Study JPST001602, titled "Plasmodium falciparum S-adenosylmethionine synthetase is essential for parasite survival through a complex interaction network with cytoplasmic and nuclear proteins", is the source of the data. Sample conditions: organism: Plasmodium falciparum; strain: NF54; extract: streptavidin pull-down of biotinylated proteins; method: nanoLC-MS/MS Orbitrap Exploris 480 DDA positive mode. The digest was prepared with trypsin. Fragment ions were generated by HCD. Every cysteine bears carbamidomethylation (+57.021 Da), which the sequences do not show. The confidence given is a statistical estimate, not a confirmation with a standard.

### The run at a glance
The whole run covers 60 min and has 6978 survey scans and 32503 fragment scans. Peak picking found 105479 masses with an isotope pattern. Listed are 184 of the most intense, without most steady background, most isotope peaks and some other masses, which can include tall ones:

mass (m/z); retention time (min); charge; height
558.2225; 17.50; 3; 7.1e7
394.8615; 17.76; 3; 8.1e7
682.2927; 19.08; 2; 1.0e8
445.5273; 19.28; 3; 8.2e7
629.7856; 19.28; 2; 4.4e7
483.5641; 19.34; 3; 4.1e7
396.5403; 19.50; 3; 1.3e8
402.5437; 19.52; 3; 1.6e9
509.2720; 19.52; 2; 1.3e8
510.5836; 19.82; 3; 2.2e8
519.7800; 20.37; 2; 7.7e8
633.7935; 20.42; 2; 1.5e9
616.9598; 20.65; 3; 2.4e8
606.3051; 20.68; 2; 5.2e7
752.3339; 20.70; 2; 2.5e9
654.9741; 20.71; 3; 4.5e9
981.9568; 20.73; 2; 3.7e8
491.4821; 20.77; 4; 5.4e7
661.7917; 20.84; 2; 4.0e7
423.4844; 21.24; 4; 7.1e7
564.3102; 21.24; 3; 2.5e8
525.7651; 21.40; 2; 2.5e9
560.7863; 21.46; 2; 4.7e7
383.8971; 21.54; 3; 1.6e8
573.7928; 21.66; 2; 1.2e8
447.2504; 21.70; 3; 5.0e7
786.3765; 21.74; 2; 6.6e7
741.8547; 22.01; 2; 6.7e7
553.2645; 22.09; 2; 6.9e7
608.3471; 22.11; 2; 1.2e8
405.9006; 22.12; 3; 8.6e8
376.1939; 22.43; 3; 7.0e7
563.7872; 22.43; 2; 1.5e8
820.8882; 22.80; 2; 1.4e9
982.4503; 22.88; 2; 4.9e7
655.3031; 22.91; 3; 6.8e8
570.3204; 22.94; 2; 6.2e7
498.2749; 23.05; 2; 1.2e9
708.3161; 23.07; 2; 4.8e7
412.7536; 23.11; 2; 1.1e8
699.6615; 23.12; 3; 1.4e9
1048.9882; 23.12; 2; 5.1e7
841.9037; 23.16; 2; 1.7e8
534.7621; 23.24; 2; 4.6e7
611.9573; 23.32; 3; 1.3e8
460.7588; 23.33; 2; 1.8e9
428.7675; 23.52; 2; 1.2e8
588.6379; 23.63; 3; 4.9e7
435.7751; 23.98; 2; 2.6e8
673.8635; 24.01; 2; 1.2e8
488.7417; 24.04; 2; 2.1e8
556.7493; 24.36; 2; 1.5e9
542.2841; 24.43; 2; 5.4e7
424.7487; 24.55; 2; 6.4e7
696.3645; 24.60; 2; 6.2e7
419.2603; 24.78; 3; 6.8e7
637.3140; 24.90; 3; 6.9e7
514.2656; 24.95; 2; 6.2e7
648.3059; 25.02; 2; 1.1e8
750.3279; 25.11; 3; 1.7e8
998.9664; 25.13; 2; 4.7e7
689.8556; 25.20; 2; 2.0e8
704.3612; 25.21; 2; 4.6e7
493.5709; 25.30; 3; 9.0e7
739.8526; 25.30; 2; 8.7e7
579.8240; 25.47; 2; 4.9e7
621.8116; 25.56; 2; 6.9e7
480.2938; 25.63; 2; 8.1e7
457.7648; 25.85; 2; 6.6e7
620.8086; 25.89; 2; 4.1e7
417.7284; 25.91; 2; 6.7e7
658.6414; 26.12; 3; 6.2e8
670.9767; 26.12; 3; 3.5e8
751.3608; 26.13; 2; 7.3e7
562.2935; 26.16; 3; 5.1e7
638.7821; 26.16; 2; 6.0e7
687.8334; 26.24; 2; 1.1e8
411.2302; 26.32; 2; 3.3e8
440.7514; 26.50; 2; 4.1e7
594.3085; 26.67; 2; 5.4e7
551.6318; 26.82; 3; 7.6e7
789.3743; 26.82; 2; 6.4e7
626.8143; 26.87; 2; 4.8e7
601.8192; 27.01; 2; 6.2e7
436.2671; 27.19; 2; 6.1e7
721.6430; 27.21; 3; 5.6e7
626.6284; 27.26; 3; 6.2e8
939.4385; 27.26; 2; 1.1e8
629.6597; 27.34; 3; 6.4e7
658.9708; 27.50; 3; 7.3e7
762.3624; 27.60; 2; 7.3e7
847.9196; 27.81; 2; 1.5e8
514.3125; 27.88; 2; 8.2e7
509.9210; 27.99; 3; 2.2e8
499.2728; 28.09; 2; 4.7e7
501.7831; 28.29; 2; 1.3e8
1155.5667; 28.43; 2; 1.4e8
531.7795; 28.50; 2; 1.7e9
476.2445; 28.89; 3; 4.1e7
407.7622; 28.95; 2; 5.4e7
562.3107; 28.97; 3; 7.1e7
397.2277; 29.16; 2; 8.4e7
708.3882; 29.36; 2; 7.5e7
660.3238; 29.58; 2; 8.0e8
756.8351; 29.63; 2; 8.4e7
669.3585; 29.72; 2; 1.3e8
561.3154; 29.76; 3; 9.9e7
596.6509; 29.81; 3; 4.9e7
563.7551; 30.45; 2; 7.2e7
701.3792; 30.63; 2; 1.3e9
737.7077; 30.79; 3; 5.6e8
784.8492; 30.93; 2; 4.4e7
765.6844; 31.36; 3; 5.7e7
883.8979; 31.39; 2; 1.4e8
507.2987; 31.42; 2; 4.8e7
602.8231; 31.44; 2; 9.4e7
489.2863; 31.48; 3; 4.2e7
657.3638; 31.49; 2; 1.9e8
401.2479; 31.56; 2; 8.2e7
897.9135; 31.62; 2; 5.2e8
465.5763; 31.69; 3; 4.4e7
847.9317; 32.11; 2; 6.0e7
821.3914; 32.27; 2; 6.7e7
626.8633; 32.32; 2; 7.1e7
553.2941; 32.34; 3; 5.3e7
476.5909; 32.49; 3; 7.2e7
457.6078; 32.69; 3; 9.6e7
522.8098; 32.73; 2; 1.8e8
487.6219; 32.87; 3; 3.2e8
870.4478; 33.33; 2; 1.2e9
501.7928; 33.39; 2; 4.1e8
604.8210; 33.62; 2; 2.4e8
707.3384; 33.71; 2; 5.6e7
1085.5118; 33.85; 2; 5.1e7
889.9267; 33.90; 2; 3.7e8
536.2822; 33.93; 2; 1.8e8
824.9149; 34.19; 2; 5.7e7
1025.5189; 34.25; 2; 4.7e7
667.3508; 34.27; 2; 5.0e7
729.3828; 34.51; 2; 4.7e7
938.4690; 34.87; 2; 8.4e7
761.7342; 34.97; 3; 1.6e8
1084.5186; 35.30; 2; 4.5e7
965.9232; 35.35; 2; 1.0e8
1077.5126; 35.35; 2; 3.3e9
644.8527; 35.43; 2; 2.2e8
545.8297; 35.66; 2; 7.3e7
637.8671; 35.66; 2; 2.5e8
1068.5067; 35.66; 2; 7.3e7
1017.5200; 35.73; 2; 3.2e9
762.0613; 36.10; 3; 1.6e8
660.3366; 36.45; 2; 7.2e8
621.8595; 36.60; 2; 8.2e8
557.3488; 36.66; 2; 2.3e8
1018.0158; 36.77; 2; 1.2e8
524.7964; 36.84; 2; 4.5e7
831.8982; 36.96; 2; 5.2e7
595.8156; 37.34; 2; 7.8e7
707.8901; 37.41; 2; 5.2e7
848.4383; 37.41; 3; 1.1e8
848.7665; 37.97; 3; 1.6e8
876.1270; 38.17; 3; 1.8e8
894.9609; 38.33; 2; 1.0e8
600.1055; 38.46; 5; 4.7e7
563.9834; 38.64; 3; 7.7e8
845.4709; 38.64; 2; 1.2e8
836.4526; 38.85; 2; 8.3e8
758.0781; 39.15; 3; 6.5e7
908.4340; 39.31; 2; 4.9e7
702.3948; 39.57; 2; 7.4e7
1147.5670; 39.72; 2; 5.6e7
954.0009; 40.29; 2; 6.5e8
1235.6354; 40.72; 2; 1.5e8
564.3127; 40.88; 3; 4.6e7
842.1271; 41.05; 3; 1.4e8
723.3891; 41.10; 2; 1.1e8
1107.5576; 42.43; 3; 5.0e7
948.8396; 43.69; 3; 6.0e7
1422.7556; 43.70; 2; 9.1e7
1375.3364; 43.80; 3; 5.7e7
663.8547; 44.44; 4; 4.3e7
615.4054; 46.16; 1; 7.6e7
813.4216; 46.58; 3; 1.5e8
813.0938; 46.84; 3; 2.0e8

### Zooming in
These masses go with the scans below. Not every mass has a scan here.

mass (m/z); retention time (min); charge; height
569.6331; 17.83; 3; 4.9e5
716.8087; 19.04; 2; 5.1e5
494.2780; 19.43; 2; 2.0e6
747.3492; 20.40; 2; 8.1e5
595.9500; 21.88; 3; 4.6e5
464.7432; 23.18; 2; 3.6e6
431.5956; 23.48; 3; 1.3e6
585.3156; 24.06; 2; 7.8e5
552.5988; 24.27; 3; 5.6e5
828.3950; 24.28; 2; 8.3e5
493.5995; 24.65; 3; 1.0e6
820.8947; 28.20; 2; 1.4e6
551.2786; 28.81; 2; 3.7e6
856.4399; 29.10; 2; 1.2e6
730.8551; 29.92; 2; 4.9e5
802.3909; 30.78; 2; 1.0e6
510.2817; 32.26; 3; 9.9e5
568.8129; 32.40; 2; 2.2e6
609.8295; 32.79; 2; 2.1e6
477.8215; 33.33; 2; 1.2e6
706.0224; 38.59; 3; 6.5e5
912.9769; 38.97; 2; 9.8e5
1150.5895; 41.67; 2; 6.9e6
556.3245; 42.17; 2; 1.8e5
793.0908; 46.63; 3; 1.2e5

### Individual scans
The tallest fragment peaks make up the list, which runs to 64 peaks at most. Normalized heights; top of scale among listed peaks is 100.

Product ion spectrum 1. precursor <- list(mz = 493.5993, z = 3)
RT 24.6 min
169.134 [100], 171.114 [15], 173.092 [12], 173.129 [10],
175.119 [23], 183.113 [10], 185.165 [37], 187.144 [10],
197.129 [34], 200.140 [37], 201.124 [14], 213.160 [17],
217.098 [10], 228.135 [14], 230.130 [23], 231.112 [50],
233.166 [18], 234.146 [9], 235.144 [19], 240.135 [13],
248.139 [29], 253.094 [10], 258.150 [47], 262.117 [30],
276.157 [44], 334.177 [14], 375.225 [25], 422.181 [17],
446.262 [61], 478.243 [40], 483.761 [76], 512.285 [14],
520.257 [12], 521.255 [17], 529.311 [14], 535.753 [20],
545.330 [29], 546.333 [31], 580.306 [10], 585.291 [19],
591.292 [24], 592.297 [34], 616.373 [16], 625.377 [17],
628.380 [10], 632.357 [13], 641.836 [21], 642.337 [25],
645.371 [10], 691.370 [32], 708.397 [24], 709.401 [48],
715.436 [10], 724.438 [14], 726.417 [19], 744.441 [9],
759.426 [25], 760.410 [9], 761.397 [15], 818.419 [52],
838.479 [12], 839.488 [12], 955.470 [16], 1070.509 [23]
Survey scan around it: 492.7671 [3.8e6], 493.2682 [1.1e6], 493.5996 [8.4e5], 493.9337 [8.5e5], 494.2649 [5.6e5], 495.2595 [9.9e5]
Candidate sequences:
#1 PVIVDHGENVIMR: 0.99
Fragment ions: y1 = 175.119 | y5 = 632.357 | y6 = 761.397 | y7 = 818.419 | y8 = 955.470 | y8^2 = 478.243 | y9 = 1070.509 | y9^2 = 535.753 | y10^2 = 585.291 | y11^2 = 641.836 | y12^2 = 691.370 | b2 = 197.129 | a2 = 169.134 | y11^2 isotope = 642.337

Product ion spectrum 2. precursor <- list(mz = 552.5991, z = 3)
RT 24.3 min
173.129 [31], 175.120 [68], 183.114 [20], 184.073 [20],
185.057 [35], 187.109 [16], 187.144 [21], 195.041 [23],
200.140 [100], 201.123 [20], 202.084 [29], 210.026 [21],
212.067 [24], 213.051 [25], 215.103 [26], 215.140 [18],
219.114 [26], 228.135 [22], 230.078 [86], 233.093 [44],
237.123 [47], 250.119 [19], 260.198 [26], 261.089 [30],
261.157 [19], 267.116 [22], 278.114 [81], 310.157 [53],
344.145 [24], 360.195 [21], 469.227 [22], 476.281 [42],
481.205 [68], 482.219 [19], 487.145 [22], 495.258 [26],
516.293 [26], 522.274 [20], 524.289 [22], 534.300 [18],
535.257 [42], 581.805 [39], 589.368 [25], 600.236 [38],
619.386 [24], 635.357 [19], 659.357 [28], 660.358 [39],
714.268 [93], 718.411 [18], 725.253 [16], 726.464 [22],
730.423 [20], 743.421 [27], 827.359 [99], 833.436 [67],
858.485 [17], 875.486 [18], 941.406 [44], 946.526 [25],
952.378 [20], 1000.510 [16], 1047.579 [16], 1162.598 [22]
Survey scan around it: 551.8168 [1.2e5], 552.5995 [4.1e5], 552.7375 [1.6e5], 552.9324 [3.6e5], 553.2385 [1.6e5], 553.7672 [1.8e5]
Candidate sequences:
#1 DNTYDTLDELSNKK: 0.99
Fragment ions: y4 = 476.281 | y5 = 589.368 | y6 = 718.411 | y7 = 833.436 | y8 = 946.526 | y9 = 1047.579 | y9^2 = 524.289 | y10 = 1162.598 | y10^2 = 581.805 | b2 = 230.078 | b2-H2O = 212.067 | b2-NH3 = 213.051 | a2 = 202.084

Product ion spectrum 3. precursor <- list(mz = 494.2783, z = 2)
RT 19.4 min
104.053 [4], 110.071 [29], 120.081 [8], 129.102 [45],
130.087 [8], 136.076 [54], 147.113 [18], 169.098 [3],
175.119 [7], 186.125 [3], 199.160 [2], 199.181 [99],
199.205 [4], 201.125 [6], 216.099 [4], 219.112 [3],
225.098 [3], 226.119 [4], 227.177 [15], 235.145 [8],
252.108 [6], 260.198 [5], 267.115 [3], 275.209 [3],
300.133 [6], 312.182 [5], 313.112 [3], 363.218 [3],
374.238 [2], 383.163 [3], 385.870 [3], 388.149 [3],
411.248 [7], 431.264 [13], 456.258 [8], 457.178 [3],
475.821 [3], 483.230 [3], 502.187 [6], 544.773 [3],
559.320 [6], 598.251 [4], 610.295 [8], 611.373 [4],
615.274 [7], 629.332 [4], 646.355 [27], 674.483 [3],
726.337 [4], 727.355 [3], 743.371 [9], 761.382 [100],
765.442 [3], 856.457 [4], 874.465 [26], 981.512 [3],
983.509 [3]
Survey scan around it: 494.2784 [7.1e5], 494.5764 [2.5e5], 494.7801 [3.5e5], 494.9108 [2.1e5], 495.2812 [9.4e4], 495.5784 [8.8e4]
Candidate sequences:
#1 LLDSQGNLK: 0.99
Fragment ions: y1 = 147.113 | y2 = 260.198 | y3 = 374.238 | y4 = 431.264 | y5 = 559.320 | y6 = 646.355 | y7 = 761.382 | y8 = 874.465 | b2 = 227.177 | y1-H2O = 129.102 | y1-NH3 = 130.087 | y6-NH3 = 629.332 | y7-H2O = 743.371 | y8-H2O = 856.457 | a2 = 199.181 | int SQ = 216.099 | int QGN = 300.133 | int DSQG = 388.149

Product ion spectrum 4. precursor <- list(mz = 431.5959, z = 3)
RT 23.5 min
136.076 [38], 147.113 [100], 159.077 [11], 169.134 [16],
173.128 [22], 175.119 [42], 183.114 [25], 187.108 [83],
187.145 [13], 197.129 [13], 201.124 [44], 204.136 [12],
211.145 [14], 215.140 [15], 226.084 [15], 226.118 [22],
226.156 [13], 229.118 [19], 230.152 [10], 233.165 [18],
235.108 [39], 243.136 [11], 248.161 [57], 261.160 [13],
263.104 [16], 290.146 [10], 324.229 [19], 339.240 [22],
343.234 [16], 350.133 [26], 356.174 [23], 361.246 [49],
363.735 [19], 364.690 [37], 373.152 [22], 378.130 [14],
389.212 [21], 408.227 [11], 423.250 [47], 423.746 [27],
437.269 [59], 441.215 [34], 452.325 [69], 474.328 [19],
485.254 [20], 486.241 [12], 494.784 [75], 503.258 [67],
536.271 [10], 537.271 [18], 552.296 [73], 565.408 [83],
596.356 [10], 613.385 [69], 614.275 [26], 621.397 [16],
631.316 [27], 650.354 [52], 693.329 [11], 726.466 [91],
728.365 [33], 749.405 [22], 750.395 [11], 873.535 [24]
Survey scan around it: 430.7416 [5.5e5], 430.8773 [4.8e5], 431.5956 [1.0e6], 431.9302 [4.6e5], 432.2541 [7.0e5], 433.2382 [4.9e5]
Candidate sequences:
#1 KPILIPQNVDR: 0.99
Fragment ions: y1 = 175.119 | y2 = 290.146 | y3 = 389.212 | y4 = 503.258 | y5 = 631.316 | y6 = 728.365 | y6^2 = 364.690 | b2 = 226.156 | b3 = 339.240 | b4 = 452.325 | b5 = 565.408 | y6-NH3^2 = 356.174 | int PIL = 324.229

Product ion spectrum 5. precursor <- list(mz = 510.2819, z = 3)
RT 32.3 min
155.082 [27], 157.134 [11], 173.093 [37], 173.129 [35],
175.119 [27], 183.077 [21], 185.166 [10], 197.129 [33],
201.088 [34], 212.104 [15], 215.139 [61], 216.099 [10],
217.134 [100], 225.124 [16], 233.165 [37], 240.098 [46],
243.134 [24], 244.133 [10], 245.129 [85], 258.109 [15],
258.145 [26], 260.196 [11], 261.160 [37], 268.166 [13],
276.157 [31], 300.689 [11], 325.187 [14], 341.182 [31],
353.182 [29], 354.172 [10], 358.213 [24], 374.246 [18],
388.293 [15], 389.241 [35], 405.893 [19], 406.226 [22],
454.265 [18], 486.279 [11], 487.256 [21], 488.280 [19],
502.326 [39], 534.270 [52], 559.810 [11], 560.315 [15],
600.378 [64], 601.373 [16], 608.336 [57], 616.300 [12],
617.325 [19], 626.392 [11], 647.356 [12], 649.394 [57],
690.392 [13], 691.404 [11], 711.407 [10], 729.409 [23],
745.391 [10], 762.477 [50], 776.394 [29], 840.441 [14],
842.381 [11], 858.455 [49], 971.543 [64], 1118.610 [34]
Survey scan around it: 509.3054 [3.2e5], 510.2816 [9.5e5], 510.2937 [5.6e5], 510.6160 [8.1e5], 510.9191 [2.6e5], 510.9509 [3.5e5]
Candidate sequences:
#1 EAIPFLEEPDKIK: 0.99
Fragment ions: y2 = 260.196 | y3 = 388.293 | y5 = 600.378 | y5^2 = 300.689 | y6 = 729.409 | y7 = 858.455 | y8 = 971.543 | y8^2 = 486.279 | y9 = 1118.610 | y9^2 = 559.810 | y10^2 = 608.336 | y10^3 = 405.893 | b2 = 201.088 | y6-H2O = 711.407 | y7-H2O = 840.441 | y12-H2O^2 = 691.404 | b2-H2O = 183.077 | a2 = 173.093 | int PDK = 341.182 | int IPF = 358.213 | int PDKI = 454.265 | int PFLE = 487.256 | int PFLEE = 616.300 | y10^3 isotope = 406.226 | y9^2 isotope = 560.315

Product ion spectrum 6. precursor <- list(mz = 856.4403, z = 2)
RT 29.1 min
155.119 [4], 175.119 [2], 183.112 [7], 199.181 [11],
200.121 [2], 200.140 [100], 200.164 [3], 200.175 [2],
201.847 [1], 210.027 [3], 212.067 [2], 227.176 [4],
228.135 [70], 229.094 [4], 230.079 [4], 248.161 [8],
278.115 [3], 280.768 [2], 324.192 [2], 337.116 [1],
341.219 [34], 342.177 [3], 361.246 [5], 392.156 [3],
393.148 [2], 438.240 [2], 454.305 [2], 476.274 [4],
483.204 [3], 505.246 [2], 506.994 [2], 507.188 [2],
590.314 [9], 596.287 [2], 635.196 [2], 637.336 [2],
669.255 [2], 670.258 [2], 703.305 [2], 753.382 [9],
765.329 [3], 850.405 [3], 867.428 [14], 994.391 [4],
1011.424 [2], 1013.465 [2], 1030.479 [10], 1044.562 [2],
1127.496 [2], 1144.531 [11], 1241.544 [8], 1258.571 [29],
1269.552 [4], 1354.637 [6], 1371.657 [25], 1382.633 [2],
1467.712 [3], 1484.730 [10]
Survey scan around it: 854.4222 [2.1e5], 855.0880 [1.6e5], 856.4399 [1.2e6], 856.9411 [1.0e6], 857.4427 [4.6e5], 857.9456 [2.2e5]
Candidate sequences:
#1 NIIINNYNYNDITK: 0.99
Fragment ions: y2 = 248.161 | y3 = 361.246 | y4 = 476.274 | y5 = 590.314 | y6 = 753.382 | y7 = 867.428 | y8 = 1030.479 | y9 = 1144.531 | y10 = 1258.571 | y11 = 1371.657 | y12 = 1484.730 | b2 = 228.135 | b3 = 341.219 | b4 = 454.305 | y7-NH3 = 850.405 | y8-NH3 = 1013.465 | y9-NH3 = 1127.496 | y10-NH3 = 1241.544 | y11-NH3 = 1354.637 | y12-NH3 = 1467.712 | b3-NH3 = 324.192 | a2 = 200.140 | int II-CO = 199.181 | int II = 227.176 | int NN = 229.094 | int ND = 230.079 | int NY = 278.115 | int INN = 342.177 | int NNY = 392.156 | int NYND = 507.188

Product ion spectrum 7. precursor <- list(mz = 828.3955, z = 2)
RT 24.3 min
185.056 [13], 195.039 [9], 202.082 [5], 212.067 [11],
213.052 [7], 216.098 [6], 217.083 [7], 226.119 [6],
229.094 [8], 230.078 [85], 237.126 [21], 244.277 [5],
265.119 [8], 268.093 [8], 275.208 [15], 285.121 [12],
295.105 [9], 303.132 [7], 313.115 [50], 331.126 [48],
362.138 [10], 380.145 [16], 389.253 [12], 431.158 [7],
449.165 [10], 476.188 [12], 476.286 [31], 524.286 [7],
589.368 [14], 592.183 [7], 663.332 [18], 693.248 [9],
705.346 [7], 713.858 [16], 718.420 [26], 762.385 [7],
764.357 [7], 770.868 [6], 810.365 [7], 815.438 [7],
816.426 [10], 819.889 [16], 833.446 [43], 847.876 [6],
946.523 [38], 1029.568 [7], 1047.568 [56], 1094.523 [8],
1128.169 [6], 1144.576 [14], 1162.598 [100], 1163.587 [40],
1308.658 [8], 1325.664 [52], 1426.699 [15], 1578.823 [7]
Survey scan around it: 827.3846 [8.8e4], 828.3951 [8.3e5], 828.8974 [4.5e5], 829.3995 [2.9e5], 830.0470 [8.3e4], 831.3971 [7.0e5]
Same neutral mass as scan 2, at another charge and at about the same time. The peaks in common include scan 2's y4, y5, y6, y7, y8, y9, y9^2 and y10.
Candidate sequences:
#1 DNTYDTLDELSNKK: 0.99
Fragment ions: y2 = 275.208 | y3 = 389.253 | y4 = 476.286 | y5 = 589.368 | y6 = 718.420 | y7 = 833.446 | y8 = 946.523 | y9 = 1047.568 | y9^2 = 524.286 | y10 = 1162.598 | y11 = 1325.664 | y11^2 = 663.332 | y12 = 1426.699 | y12^2 = 713.858 | y13^2 = 770.868 | b2 = 230.078 | b3 = 331.126 | y7-H2O = 815.438 | y9-H2O = 1029.568 | y10-H2O = 1144.576 | y12-NH3^2 = 705.346 | b2-H2O = 212.067 | b2-NH3 = 213.052 | b3-H2O = 313.115 | b5-NH3 = 592.183 | b6-NH3 = 693.248 | a2 = 202.082 | a3 = 303.132 | precursor-NH3^2 = 819.889 | int NT = 216.098 | int DT = 217.083 | int TY-CO = 237.126 | int TY = 265.119 | int TYD-H2O = 362.138 | int TYD = 380.145

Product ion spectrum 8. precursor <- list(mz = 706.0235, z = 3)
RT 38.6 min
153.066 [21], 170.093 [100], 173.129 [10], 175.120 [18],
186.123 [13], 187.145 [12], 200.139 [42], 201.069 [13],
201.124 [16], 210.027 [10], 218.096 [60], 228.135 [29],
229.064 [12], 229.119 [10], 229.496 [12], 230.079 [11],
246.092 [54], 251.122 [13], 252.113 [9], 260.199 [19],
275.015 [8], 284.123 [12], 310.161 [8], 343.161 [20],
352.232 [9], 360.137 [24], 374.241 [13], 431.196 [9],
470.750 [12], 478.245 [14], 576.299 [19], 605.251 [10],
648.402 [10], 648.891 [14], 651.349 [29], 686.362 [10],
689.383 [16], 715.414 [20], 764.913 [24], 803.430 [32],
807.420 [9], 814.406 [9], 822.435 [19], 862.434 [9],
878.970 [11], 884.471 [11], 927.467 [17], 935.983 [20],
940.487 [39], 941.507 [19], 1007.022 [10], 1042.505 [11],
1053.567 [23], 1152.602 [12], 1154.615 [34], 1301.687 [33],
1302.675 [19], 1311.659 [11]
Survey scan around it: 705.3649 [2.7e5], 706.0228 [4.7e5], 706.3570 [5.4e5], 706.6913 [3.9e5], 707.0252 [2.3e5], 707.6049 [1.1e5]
Candidate sequences:
#1 NMNLDNLFTLHNLSDNIK: 0.99
Fragment ions: y2 = 260.199 | y3 = 374.241 | y5 = 576.299 | y6 = 689.383 | y7 = 803.430 | y8 = 940.487 | y8^2 = 470.750 | y9 = 1053.567 | y10 = 1154.615 | y11 = 1301.687 | y11^2 = 651.349 | y13^2 = 764.913 | y14^2 = 822.435 | y15^2 = 878.970 | y16^2 = 935.983 | b2 = 246.092 | b3 = 360.137 | b14^2 = 814.406 | y16-NH3^2 = 927.467 | b2-NH3 = 229.064 | a2 = 218.096 | int LS-CO = 173.129 | int NL-CO = 200.139 | int LS = 201.124 | int NL = 228.135 | int LD = 229.119 | int DN = 230.079 | int NLD = 343.161

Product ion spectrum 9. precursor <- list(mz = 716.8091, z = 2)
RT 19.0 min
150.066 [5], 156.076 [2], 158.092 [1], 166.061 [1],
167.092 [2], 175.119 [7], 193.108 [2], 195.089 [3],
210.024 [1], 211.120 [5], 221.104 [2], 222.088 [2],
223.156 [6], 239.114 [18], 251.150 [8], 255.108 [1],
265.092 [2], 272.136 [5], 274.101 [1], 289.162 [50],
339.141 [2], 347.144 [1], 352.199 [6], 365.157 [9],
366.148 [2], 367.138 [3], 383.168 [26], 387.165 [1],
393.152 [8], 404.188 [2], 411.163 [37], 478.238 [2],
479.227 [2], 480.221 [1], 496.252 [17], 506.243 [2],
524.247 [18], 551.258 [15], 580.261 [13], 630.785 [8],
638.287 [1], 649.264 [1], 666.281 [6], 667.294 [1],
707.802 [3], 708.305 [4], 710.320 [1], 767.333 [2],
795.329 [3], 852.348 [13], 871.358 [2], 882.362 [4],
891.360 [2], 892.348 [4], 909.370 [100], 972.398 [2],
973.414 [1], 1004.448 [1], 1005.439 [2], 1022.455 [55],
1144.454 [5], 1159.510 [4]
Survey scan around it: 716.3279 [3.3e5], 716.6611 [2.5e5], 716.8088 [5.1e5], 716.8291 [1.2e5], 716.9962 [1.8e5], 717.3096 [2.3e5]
Candidate sequences: no peptide assigned

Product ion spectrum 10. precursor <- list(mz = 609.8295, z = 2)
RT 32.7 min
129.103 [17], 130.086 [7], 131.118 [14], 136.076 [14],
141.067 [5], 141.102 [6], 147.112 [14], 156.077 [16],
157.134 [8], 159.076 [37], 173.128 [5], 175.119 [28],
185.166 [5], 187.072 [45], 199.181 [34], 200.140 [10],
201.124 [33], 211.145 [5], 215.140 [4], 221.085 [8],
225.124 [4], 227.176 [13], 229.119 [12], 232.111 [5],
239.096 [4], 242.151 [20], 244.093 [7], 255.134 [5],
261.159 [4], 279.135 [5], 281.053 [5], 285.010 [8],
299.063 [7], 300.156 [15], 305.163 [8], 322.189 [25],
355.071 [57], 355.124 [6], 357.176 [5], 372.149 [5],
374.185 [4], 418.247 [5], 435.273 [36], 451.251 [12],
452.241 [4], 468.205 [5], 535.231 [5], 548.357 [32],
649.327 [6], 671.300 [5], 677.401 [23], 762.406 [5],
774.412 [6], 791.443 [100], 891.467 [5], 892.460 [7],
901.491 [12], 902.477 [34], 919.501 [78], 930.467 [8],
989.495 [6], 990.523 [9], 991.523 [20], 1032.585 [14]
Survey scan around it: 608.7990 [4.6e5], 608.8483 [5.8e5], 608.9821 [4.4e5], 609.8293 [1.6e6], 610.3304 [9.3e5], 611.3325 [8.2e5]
Candidate sequences:
#1 DALQNEILFR: 0.99
Fragment ions: y1 = 175.119 | y2 = 322.189 | y3 = 435.273 | y4 = 548.357 | y5 = 677.401 | y6 = 791.443 | y7 = 919.501 | y8 = 1032.585 | b2 = 187.072 | b3 = 300.156 | b6 = 671.300 | y2-NH3 = 305.163 | y3-NH3 = 418.247 | y6-NH3 = 774.412 | y7-H2O = 901.491 | y7-NH3 = 902.477 | y7-H2O^2 = 451.251 | a2 = 159.076 | int IL-CO = 199.181 | int IL = 227.176 | int LQ = 242.151 | int NE = 244.093 | int LF = 261.159 | int NEI = 357.176 | int QNE = 372.149

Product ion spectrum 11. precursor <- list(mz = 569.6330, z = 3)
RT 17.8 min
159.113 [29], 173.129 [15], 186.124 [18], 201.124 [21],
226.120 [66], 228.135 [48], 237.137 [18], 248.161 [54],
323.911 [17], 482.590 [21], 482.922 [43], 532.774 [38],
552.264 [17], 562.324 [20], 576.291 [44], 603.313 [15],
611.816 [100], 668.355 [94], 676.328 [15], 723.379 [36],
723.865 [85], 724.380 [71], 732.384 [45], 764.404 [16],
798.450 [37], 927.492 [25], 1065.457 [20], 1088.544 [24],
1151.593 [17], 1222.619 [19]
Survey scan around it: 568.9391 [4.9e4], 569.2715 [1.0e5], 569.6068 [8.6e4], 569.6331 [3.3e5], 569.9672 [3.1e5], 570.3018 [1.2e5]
Candidate sequences:
#1 GSVQIASHEHVSNITK: 0.99
Fragment ions: y2 = 248.161 | y5 = 562.324 | y7 = 798.450 | y8 = 927.492 | y9^2 = 532.774 | y10 = 1151.593 | y10^2 = 576.291 | y11 = 1222.619 | y11^2 = 611.816 | y12^2 = 668.355 | y13^2 = 732.384 | y13-H2O^2 = 723.379 | y13-NH3^2 = 723.865 | b3-H2O = 226.120 | int VQ = 228.135 | int HV = 237.137

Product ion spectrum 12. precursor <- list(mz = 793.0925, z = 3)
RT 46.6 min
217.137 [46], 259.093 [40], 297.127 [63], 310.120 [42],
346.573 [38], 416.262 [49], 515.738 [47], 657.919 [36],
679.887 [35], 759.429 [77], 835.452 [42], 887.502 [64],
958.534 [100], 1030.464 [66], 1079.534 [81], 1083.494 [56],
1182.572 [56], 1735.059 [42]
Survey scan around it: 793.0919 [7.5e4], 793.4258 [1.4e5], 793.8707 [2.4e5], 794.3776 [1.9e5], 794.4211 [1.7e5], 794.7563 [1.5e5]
Candidate sequences:
#1 N(deam)GHWILLDEINLAQTEILQR: 0.85
Fragment ions: y3 = 416.262 | y6 = 759.429 | y7 = 887.502 | y8 = 958.534 | b3 = 310.120 | b7 = 835.452 | b9 = 1079.534

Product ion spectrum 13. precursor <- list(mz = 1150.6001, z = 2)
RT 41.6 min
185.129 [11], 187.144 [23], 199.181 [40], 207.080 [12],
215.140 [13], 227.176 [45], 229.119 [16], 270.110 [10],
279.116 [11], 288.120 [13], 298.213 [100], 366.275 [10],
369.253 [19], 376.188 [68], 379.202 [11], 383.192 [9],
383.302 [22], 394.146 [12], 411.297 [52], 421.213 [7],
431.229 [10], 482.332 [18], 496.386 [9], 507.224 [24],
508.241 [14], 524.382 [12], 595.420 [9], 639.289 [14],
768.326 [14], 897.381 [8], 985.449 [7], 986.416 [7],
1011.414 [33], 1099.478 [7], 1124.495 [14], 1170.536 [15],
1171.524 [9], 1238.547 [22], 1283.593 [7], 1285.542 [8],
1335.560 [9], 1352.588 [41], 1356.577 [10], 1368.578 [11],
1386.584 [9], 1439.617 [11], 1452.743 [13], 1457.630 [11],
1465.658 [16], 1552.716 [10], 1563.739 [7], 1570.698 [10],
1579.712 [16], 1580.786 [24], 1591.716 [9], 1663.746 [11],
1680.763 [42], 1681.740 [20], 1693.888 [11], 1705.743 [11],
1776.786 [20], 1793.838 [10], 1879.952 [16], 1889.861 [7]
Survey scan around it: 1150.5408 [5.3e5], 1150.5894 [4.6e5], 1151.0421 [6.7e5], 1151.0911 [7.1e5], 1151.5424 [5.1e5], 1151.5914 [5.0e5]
Candidate sequences:
#1 LIALLANGEFHSGEQLGETLGM: 0.90
Fragment ions: y2 = 207.080 | y4 = 421.213 | y15 = 1591.716 | y16 = 1705.743 | y17 = 1776.786 | y18 = 1889.861 | b2 = 227.176 | b3 = 298.213 | b4 = 411.297 | b5 = 524.382 | b6 = 595.420 | b14 = 1452.743 | b15 = 1580.786 | b16 = 1693.888 | b18 = 1879.952 | a2 = 199.181 | a4 = 383.302 | a5 = 496.386 | int GET-H2O = 270.110 | int GET = 288.120 | int ALLA = 369.253

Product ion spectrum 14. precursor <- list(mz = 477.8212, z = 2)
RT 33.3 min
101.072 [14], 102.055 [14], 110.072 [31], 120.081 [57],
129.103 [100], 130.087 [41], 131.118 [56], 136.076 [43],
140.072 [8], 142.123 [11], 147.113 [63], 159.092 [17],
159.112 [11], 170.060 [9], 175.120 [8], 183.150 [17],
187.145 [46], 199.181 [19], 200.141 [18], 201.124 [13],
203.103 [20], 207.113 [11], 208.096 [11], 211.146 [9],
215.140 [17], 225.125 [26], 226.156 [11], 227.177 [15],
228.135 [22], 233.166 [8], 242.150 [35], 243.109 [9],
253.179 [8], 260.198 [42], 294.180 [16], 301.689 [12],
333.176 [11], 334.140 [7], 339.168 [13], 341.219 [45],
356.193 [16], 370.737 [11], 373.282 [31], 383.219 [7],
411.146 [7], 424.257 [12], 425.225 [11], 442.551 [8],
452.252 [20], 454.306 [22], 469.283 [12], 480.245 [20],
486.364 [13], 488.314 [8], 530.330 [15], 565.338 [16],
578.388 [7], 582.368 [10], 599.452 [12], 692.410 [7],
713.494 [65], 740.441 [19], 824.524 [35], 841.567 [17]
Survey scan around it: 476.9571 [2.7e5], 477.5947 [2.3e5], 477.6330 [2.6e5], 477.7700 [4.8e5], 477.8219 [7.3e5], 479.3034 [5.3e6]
Candidate sequences:
#1 LQNLLLIK: 0.80
#2 IQNLIIIK: 0.15
I/L variants: identical fragment masses.
Fragment ions (best match): y1 = 147.113 | y2 = 260.198 | y3 = 373.282 | y4 = 486.364 | y5 = 599.452 | y6 = 713.494 | y7 = 841.567 | b2 = 242.150 | b3 = 356.193 | b4 = 469.283 | b5 = 582.368 | y1-H2O = 129.103 | y1-NH3 = 130.087 | y7-NH3 = 824.524 | b2-NH3 = 225.125 | b3-NH3 = 339.168 | b4-NH3 = 452.252 | b5-NH3 = 565.338 | int NLL = 341.219 | int NLLL = 454.306 | Imm-Q = 101.072

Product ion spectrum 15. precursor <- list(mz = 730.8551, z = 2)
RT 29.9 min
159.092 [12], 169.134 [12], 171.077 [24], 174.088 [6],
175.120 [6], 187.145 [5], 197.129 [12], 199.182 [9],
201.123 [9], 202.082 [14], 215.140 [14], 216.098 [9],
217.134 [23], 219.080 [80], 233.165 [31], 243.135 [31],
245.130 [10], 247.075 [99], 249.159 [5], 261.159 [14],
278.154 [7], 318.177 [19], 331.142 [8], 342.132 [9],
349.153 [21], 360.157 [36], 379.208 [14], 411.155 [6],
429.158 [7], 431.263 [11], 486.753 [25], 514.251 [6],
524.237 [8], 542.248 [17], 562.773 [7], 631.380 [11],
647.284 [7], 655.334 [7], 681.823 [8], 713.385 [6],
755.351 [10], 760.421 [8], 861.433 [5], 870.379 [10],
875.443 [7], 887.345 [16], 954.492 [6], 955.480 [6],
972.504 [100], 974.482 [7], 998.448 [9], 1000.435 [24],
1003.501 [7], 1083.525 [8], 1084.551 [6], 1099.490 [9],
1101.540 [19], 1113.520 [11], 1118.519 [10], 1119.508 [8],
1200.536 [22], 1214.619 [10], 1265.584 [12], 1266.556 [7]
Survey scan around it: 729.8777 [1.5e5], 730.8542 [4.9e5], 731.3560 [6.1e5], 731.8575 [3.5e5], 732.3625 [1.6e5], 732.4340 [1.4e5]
Candidate sequences:
#1 DMLEPDESLIGNK: 0.99
Fragment ions: y2 = 261.159 | y3 = 318.177 | y4 = 431.263 | y6 = 631.380 | y7 = 760.421 | y8 = 875.443 | y9 = 972.504 | y9^2 = 486.753 | y10 = 1101.540 | y11 = 1214.619 | b2 = 247.075 | b3 = 360.157 | b11 = 1200.536 | y9-H2O = 954.492 | y9-NH3 = 955.480 | y10-H2O = 1083.525 | a2 = 219.080 | int SL = 201.123 | int LE-CO = 215.140 | int LE = 243.135 | int ML = 245.130 | int EPD = 342.132 | int PDES = 429.158 | int PDESL = 542.248 | int PDESLI = 655.334

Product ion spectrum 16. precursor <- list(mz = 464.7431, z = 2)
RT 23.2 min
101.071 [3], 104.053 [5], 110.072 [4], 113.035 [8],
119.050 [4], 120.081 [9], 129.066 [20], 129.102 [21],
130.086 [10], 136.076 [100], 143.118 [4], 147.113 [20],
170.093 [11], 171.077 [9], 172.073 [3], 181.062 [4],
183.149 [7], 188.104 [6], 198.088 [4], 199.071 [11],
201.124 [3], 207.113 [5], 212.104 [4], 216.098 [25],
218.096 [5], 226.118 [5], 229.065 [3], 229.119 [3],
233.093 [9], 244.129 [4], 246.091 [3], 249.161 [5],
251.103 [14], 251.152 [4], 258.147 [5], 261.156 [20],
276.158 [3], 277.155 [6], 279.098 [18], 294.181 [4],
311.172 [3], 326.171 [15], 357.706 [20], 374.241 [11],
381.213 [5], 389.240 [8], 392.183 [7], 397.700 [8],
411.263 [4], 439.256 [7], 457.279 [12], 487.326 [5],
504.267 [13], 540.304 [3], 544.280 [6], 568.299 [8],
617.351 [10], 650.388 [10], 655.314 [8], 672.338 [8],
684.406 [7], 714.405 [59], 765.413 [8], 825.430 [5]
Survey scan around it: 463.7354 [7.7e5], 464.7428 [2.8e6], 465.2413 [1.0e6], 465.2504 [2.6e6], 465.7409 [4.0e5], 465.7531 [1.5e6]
Candidate sequences:
#1 YDYLINK: 0.99
Fragment ions: y1 = 147.113 | y2 = 261.156 | y3 = 374.241 | y4 = 487.326 | y5 = 650.388 | y6 = 765.413 | b2 = 279.098 | y1-H2O = 129.102 | y1-NH3 = 130.086 | y2-NH3 = 244.129 | a2 = 251.103 | int DYL = 392.183 | Imm-Y = 136.076

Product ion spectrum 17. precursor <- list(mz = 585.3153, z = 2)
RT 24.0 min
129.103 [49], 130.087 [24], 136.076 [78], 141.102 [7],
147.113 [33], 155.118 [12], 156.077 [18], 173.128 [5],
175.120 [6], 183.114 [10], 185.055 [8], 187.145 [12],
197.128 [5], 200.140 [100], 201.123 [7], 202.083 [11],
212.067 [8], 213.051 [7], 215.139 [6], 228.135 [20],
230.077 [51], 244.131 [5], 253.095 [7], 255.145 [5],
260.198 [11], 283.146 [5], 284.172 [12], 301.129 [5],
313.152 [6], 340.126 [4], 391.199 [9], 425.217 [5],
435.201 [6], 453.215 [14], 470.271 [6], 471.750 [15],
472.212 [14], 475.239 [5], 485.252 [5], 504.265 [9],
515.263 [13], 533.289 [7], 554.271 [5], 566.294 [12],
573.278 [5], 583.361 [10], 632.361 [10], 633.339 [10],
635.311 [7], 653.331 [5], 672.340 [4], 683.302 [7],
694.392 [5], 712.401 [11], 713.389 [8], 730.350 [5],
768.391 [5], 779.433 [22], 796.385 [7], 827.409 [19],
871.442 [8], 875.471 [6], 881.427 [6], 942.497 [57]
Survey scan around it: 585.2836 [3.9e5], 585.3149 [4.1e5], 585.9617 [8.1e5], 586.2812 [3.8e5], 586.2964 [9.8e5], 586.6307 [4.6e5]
Candidate sequences:
#1 NIYFKDELK: 0.99
Fragment ions: y1 = 147.113 | y2 = 260.198 | y4 = 504.265 | y5 = 632.361 | y6 = 779.433 | y7 = 942.497 | y7^2 = 471.750 | b2 = 228.135 | b3 = 391.199 | y1-H2O = 129.103 | y1-NH3 = 130.087 | a2 = 200.140 | int KD = 244.131 | Imm-Y = 136.076
Apparently also in the isolation window: HDSILSNNYELSVHK (3+, m/z 585.96): b2 = 253.095 | y2 = 284.172 | b3 = 340.126 | y4 = 470.271 | b5 = 566.294 | y5 = 583.361 | b6 = 653.331 | y6 = 712.401

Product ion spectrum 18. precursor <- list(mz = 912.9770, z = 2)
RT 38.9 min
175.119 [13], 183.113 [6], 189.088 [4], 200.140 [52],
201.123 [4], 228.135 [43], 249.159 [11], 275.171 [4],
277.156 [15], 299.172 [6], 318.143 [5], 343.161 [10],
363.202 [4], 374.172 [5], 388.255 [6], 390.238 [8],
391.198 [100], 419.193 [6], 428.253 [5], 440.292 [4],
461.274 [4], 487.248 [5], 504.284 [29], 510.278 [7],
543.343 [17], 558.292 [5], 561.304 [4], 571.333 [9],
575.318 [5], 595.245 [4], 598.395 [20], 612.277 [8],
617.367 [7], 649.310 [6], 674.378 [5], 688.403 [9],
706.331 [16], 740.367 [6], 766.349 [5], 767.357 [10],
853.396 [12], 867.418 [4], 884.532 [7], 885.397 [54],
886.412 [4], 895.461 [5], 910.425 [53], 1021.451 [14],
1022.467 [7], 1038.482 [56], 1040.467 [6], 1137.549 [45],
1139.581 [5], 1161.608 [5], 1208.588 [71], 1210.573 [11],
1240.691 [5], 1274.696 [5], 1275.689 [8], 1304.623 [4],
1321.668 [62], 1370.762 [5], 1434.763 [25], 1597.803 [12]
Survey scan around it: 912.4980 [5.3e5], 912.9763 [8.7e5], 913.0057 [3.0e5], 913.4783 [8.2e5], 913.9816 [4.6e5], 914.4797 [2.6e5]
Candidate sequences:
#1 NLYIIAVQGFGSCLNR: 0.99
Fragment ions: y1 = 175.119 | y5 = 649.310 | y6 = 706.331 | y7 = 853.396 | y8 = 910.425 | y9 = 1038.482 | y10 = 1137.549 | y11 = 1208.588 | y12 = 1321.668 | y13 = 1434.763 | b2 = 228.135 | b3 = 391.198 | b4 = 504.284 | b5 = 617.367 | b6 = 688.403 | y9-NH3 = 1021.451 | b3-NH3 = 374.172 | a2 = 200.140 | a3 = 363.202 | int LY-CO = 249.159 | int LY = 277.156 | int AVQ = 299.172 | int LYI = 390.238 | int YIIA = 461.274

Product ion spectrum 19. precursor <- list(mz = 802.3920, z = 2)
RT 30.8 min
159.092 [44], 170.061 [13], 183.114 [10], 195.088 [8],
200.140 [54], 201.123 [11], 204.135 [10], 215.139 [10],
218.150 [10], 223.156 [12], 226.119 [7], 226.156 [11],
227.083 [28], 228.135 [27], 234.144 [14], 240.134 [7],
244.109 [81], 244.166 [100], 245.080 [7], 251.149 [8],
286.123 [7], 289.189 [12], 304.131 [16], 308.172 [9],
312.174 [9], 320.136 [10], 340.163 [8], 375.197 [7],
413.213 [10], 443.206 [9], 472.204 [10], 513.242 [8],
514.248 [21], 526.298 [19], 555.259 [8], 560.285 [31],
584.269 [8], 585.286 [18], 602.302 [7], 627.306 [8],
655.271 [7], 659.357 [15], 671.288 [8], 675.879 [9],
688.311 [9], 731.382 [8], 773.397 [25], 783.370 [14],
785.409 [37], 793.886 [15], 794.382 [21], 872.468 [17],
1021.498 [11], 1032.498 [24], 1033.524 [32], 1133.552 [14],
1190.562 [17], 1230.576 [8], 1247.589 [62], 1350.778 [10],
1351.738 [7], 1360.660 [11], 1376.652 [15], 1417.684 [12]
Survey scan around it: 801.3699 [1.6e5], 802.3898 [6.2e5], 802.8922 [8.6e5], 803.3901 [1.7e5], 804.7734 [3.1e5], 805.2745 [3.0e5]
Candidate sequences:
#1 WGIGGTCVNVGCVPK: 0.99
Fragment ions: y2 = 244.166 | y5 = 560.285 | y6 = 659.357 | y7 = 773.397 | y8 = 872.468 | y9 = 1032.498 | y10 = 1133.552 | y11 = 1190.562 | y12 = 1247.589 | y13 = 1360.660 | y14 = 1417.684 | b2 = 244.109 | y2-H2O = 226.156 | y12-NH3 = 1230.576 | precursor-NH3^2 = 793.886 | int GIG = 228.135 | Imm-W = 159.092 | precursor-NH3^2 isotope = 794.382

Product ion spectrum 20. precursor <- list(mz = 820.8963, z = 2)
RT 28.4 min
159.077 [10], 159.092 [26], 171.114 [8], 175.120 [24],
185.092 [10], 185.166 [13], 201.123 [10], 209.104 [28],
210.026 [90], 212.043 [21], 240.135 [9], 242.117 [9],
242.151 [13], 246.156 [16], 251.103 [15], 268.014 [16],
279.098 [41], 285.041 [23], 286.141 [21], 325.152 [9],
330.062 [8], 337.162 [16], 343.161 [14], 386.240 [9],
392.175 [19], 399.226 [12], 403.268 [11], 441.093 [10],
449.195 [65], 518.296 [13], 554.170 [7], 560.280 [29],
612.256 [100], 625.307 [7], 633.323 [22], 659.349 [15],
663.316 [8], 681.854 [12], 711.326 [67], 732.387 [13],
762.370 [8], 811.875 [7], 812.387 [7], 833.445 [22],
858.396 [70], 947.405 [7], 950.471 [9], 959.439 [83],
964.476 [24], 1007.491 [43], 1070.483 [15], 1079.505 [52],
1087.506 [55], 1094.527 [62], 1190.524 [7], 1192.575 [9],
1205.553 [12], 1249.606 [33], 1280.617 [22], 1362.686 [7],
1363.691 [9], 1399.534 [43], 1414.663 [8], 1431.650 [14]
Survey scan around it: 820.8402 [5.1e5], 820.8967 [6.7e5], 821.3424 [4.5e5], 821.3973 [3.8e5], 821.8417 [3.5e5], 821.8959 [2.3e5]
Candidate sequences:
#1 YDLGLDMTVDDQKK: 0.99
Fragment ions: y3 = 403.268 | y4 = 518.296 | y5 = 633.323 | y6 = 732.387 | y7 = 833.445 | y8 = 964.476 | y9 = 1079.505 | y10 = 1192.575 | y11 = 1249.606 | y11^2 = 625.307 | y12 = 1362.686 | y12^2 = 681.854 | b2 = 279.098 | b3 = 392.175 | b4 = 449.195 | y3-NH3 = 386.240 | a2 = 251.103 | precursor-H2O^2 = 811.875 | precursor-NH3^2 = 812.387 | int DLG = 286.141 | int DLGL = 399.226 | y12 isotope = 1363.691

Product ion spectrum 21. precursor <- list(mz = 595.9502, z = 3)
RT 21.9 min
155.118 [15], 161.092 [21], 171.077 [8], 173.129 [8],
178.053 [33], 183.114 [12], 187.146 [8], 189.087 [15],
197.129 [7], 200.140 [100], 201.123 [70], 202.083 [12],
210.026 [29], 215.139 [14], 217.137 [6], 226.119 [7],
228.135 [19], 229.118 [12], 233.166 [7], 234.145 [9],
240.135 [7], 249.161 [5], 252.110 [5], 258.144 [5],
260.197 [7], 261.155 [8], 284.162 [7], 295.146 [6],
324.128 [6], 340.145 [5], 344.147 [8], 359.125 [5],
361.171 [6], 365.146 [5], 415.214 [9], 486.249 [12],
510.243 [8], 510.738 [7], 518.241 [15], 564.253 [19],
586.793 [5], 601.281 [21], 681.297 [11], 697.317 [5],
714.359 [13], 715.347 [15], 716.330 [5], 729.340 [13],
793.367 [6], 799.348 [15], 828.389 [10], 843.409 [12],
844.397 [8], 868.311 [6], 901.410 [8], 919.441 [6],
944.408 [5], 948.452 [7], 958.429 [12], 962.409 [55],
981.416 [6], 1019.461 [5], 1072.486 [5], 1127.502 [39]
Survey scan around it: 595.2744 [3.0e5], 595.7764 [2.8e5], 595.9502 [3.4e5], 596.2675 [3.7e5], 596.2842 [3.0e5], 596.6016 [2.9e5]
Candidate sequences:
#1 DIEKENVDEIDAHMK: 0.99
Fragment ions: y3 = 415.214 | y5 = 601.281 | y6 = 714.359 | y7 = 843.409 | y8 = 958.429 | b2 = 229.118 | b4 = 486.249 | b6 = 729.340 | b9 = 1072.486 | b3-H2O = 340.145 | a2 = 201.123 | int DAH = 324.128 | int VDE = 344.147

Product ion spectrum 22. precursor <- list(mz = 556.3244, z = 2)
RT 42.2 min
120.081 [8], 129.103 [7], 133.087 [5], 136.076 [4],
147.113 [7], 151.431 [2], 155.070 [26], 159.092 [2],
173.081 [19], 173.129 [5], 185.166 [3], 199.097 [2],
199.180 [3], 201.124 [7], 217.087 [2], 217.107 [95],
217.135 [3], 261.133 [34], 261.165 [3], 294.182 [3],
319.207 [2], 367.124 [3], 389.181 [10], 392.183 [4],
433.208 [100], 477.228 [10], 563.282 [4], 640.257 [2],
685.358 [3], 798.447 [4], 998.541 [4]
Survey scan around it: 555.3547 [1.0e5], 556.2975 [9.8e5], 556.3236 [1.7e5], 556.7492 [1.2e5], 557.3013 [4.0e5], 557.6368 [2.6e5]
Candidate sequences:
#1 ISILYDIFK: 0.90
Fragment ions: y1 = 147.113 | y2 = 294.182 | y5 = 685.358 | y6 = 798.447 | b2 = 201.124 | y1-H2O = 129.103 | a2 = 173.129 | Imm-F = 120.081 | Imm-Y = 136.076

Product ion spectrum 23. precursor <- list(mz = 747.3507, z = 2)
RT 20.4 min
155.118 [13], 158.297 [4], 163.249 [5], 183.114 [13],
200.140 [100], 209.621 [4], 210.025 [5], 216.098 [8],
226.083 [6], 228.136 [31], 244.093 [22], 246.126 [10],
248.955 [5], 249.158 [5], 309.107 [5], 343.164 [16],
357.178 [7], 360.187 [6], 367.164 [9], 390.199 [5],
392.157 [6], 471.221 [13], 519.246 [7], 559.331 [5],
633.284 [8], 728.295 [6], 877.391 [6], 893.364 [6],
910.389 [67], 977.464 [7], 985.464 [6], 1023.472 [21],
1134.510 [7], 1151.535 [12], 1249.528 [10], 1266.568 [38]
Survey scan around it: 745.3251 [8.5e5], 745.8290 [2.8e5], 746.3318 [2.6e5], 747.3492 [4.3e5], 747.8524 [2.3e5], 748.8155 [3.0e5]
Candidate sequences:
#1 NIDQIYNNEQDK: 0.99
Fragment ions: y3 = 390.199 | y4 = 519.246 | y5 = 633.284 | y7 = 910.389 | y8 = 1023.472 | y9 = 1151.535 | y10 = 1266.568 | b2 = 228.136 | b3 = 343.164 | b4 = 471.221 | y7-NH3 = 893.364 | y9-NH3 = 1134.510 | y10-NH3 = 1249.528 | a2 = 200.140 | int DQ-CO = 216.098 | int DQ = 244.093 | int IDQ = 357.178 | int YNN = 392.157

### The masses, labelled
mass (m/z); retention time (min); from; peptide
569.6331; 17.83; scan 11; GSVQIASHEHVSNITK
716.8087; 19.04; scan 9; no label
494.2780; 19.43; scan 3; LLDSQGNLK
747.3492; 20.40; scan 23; NIDQIYNNEQDK
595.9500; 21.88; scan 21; DIEKENVDEIDAHMK
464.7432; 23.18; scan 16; YDYLINK
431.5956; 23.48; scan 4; KPILIPQNVDR
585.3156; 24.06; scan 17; NIYFKDELK
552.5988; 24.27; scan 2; DNTYDTLDELSNKK
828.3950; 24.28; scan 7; DNTYDTLDELSNKK
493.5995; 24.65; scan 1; PVIVDHGENVIMR
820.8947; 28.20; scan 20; YDLGLDMTVDDQKK
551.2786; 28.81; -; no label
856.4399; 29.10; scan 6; NIIINNYNYNDITK
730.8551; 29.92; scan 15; DMLEPDESLIGNK
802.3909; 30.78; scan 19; WGIGGTCVNVGCVPK
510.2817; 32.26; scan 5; EAIPFLEEPDKIK
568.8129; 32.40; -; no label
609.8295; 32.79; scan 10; DALQNEILFR
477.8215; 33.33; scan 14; LQNLLLIK (I or L uncertain)
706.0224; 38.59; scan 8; NMNLDNLFTLHNLSDNIK
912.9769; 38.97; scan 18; NLYIIAVQGFGSCLNR
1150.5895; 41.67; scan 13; LIALLANGEFHSGEQLGETLGM
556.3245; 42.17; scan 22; ISILYDIFK
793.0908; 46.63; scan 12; N(deam)GHWILLDEINLAQTEILQR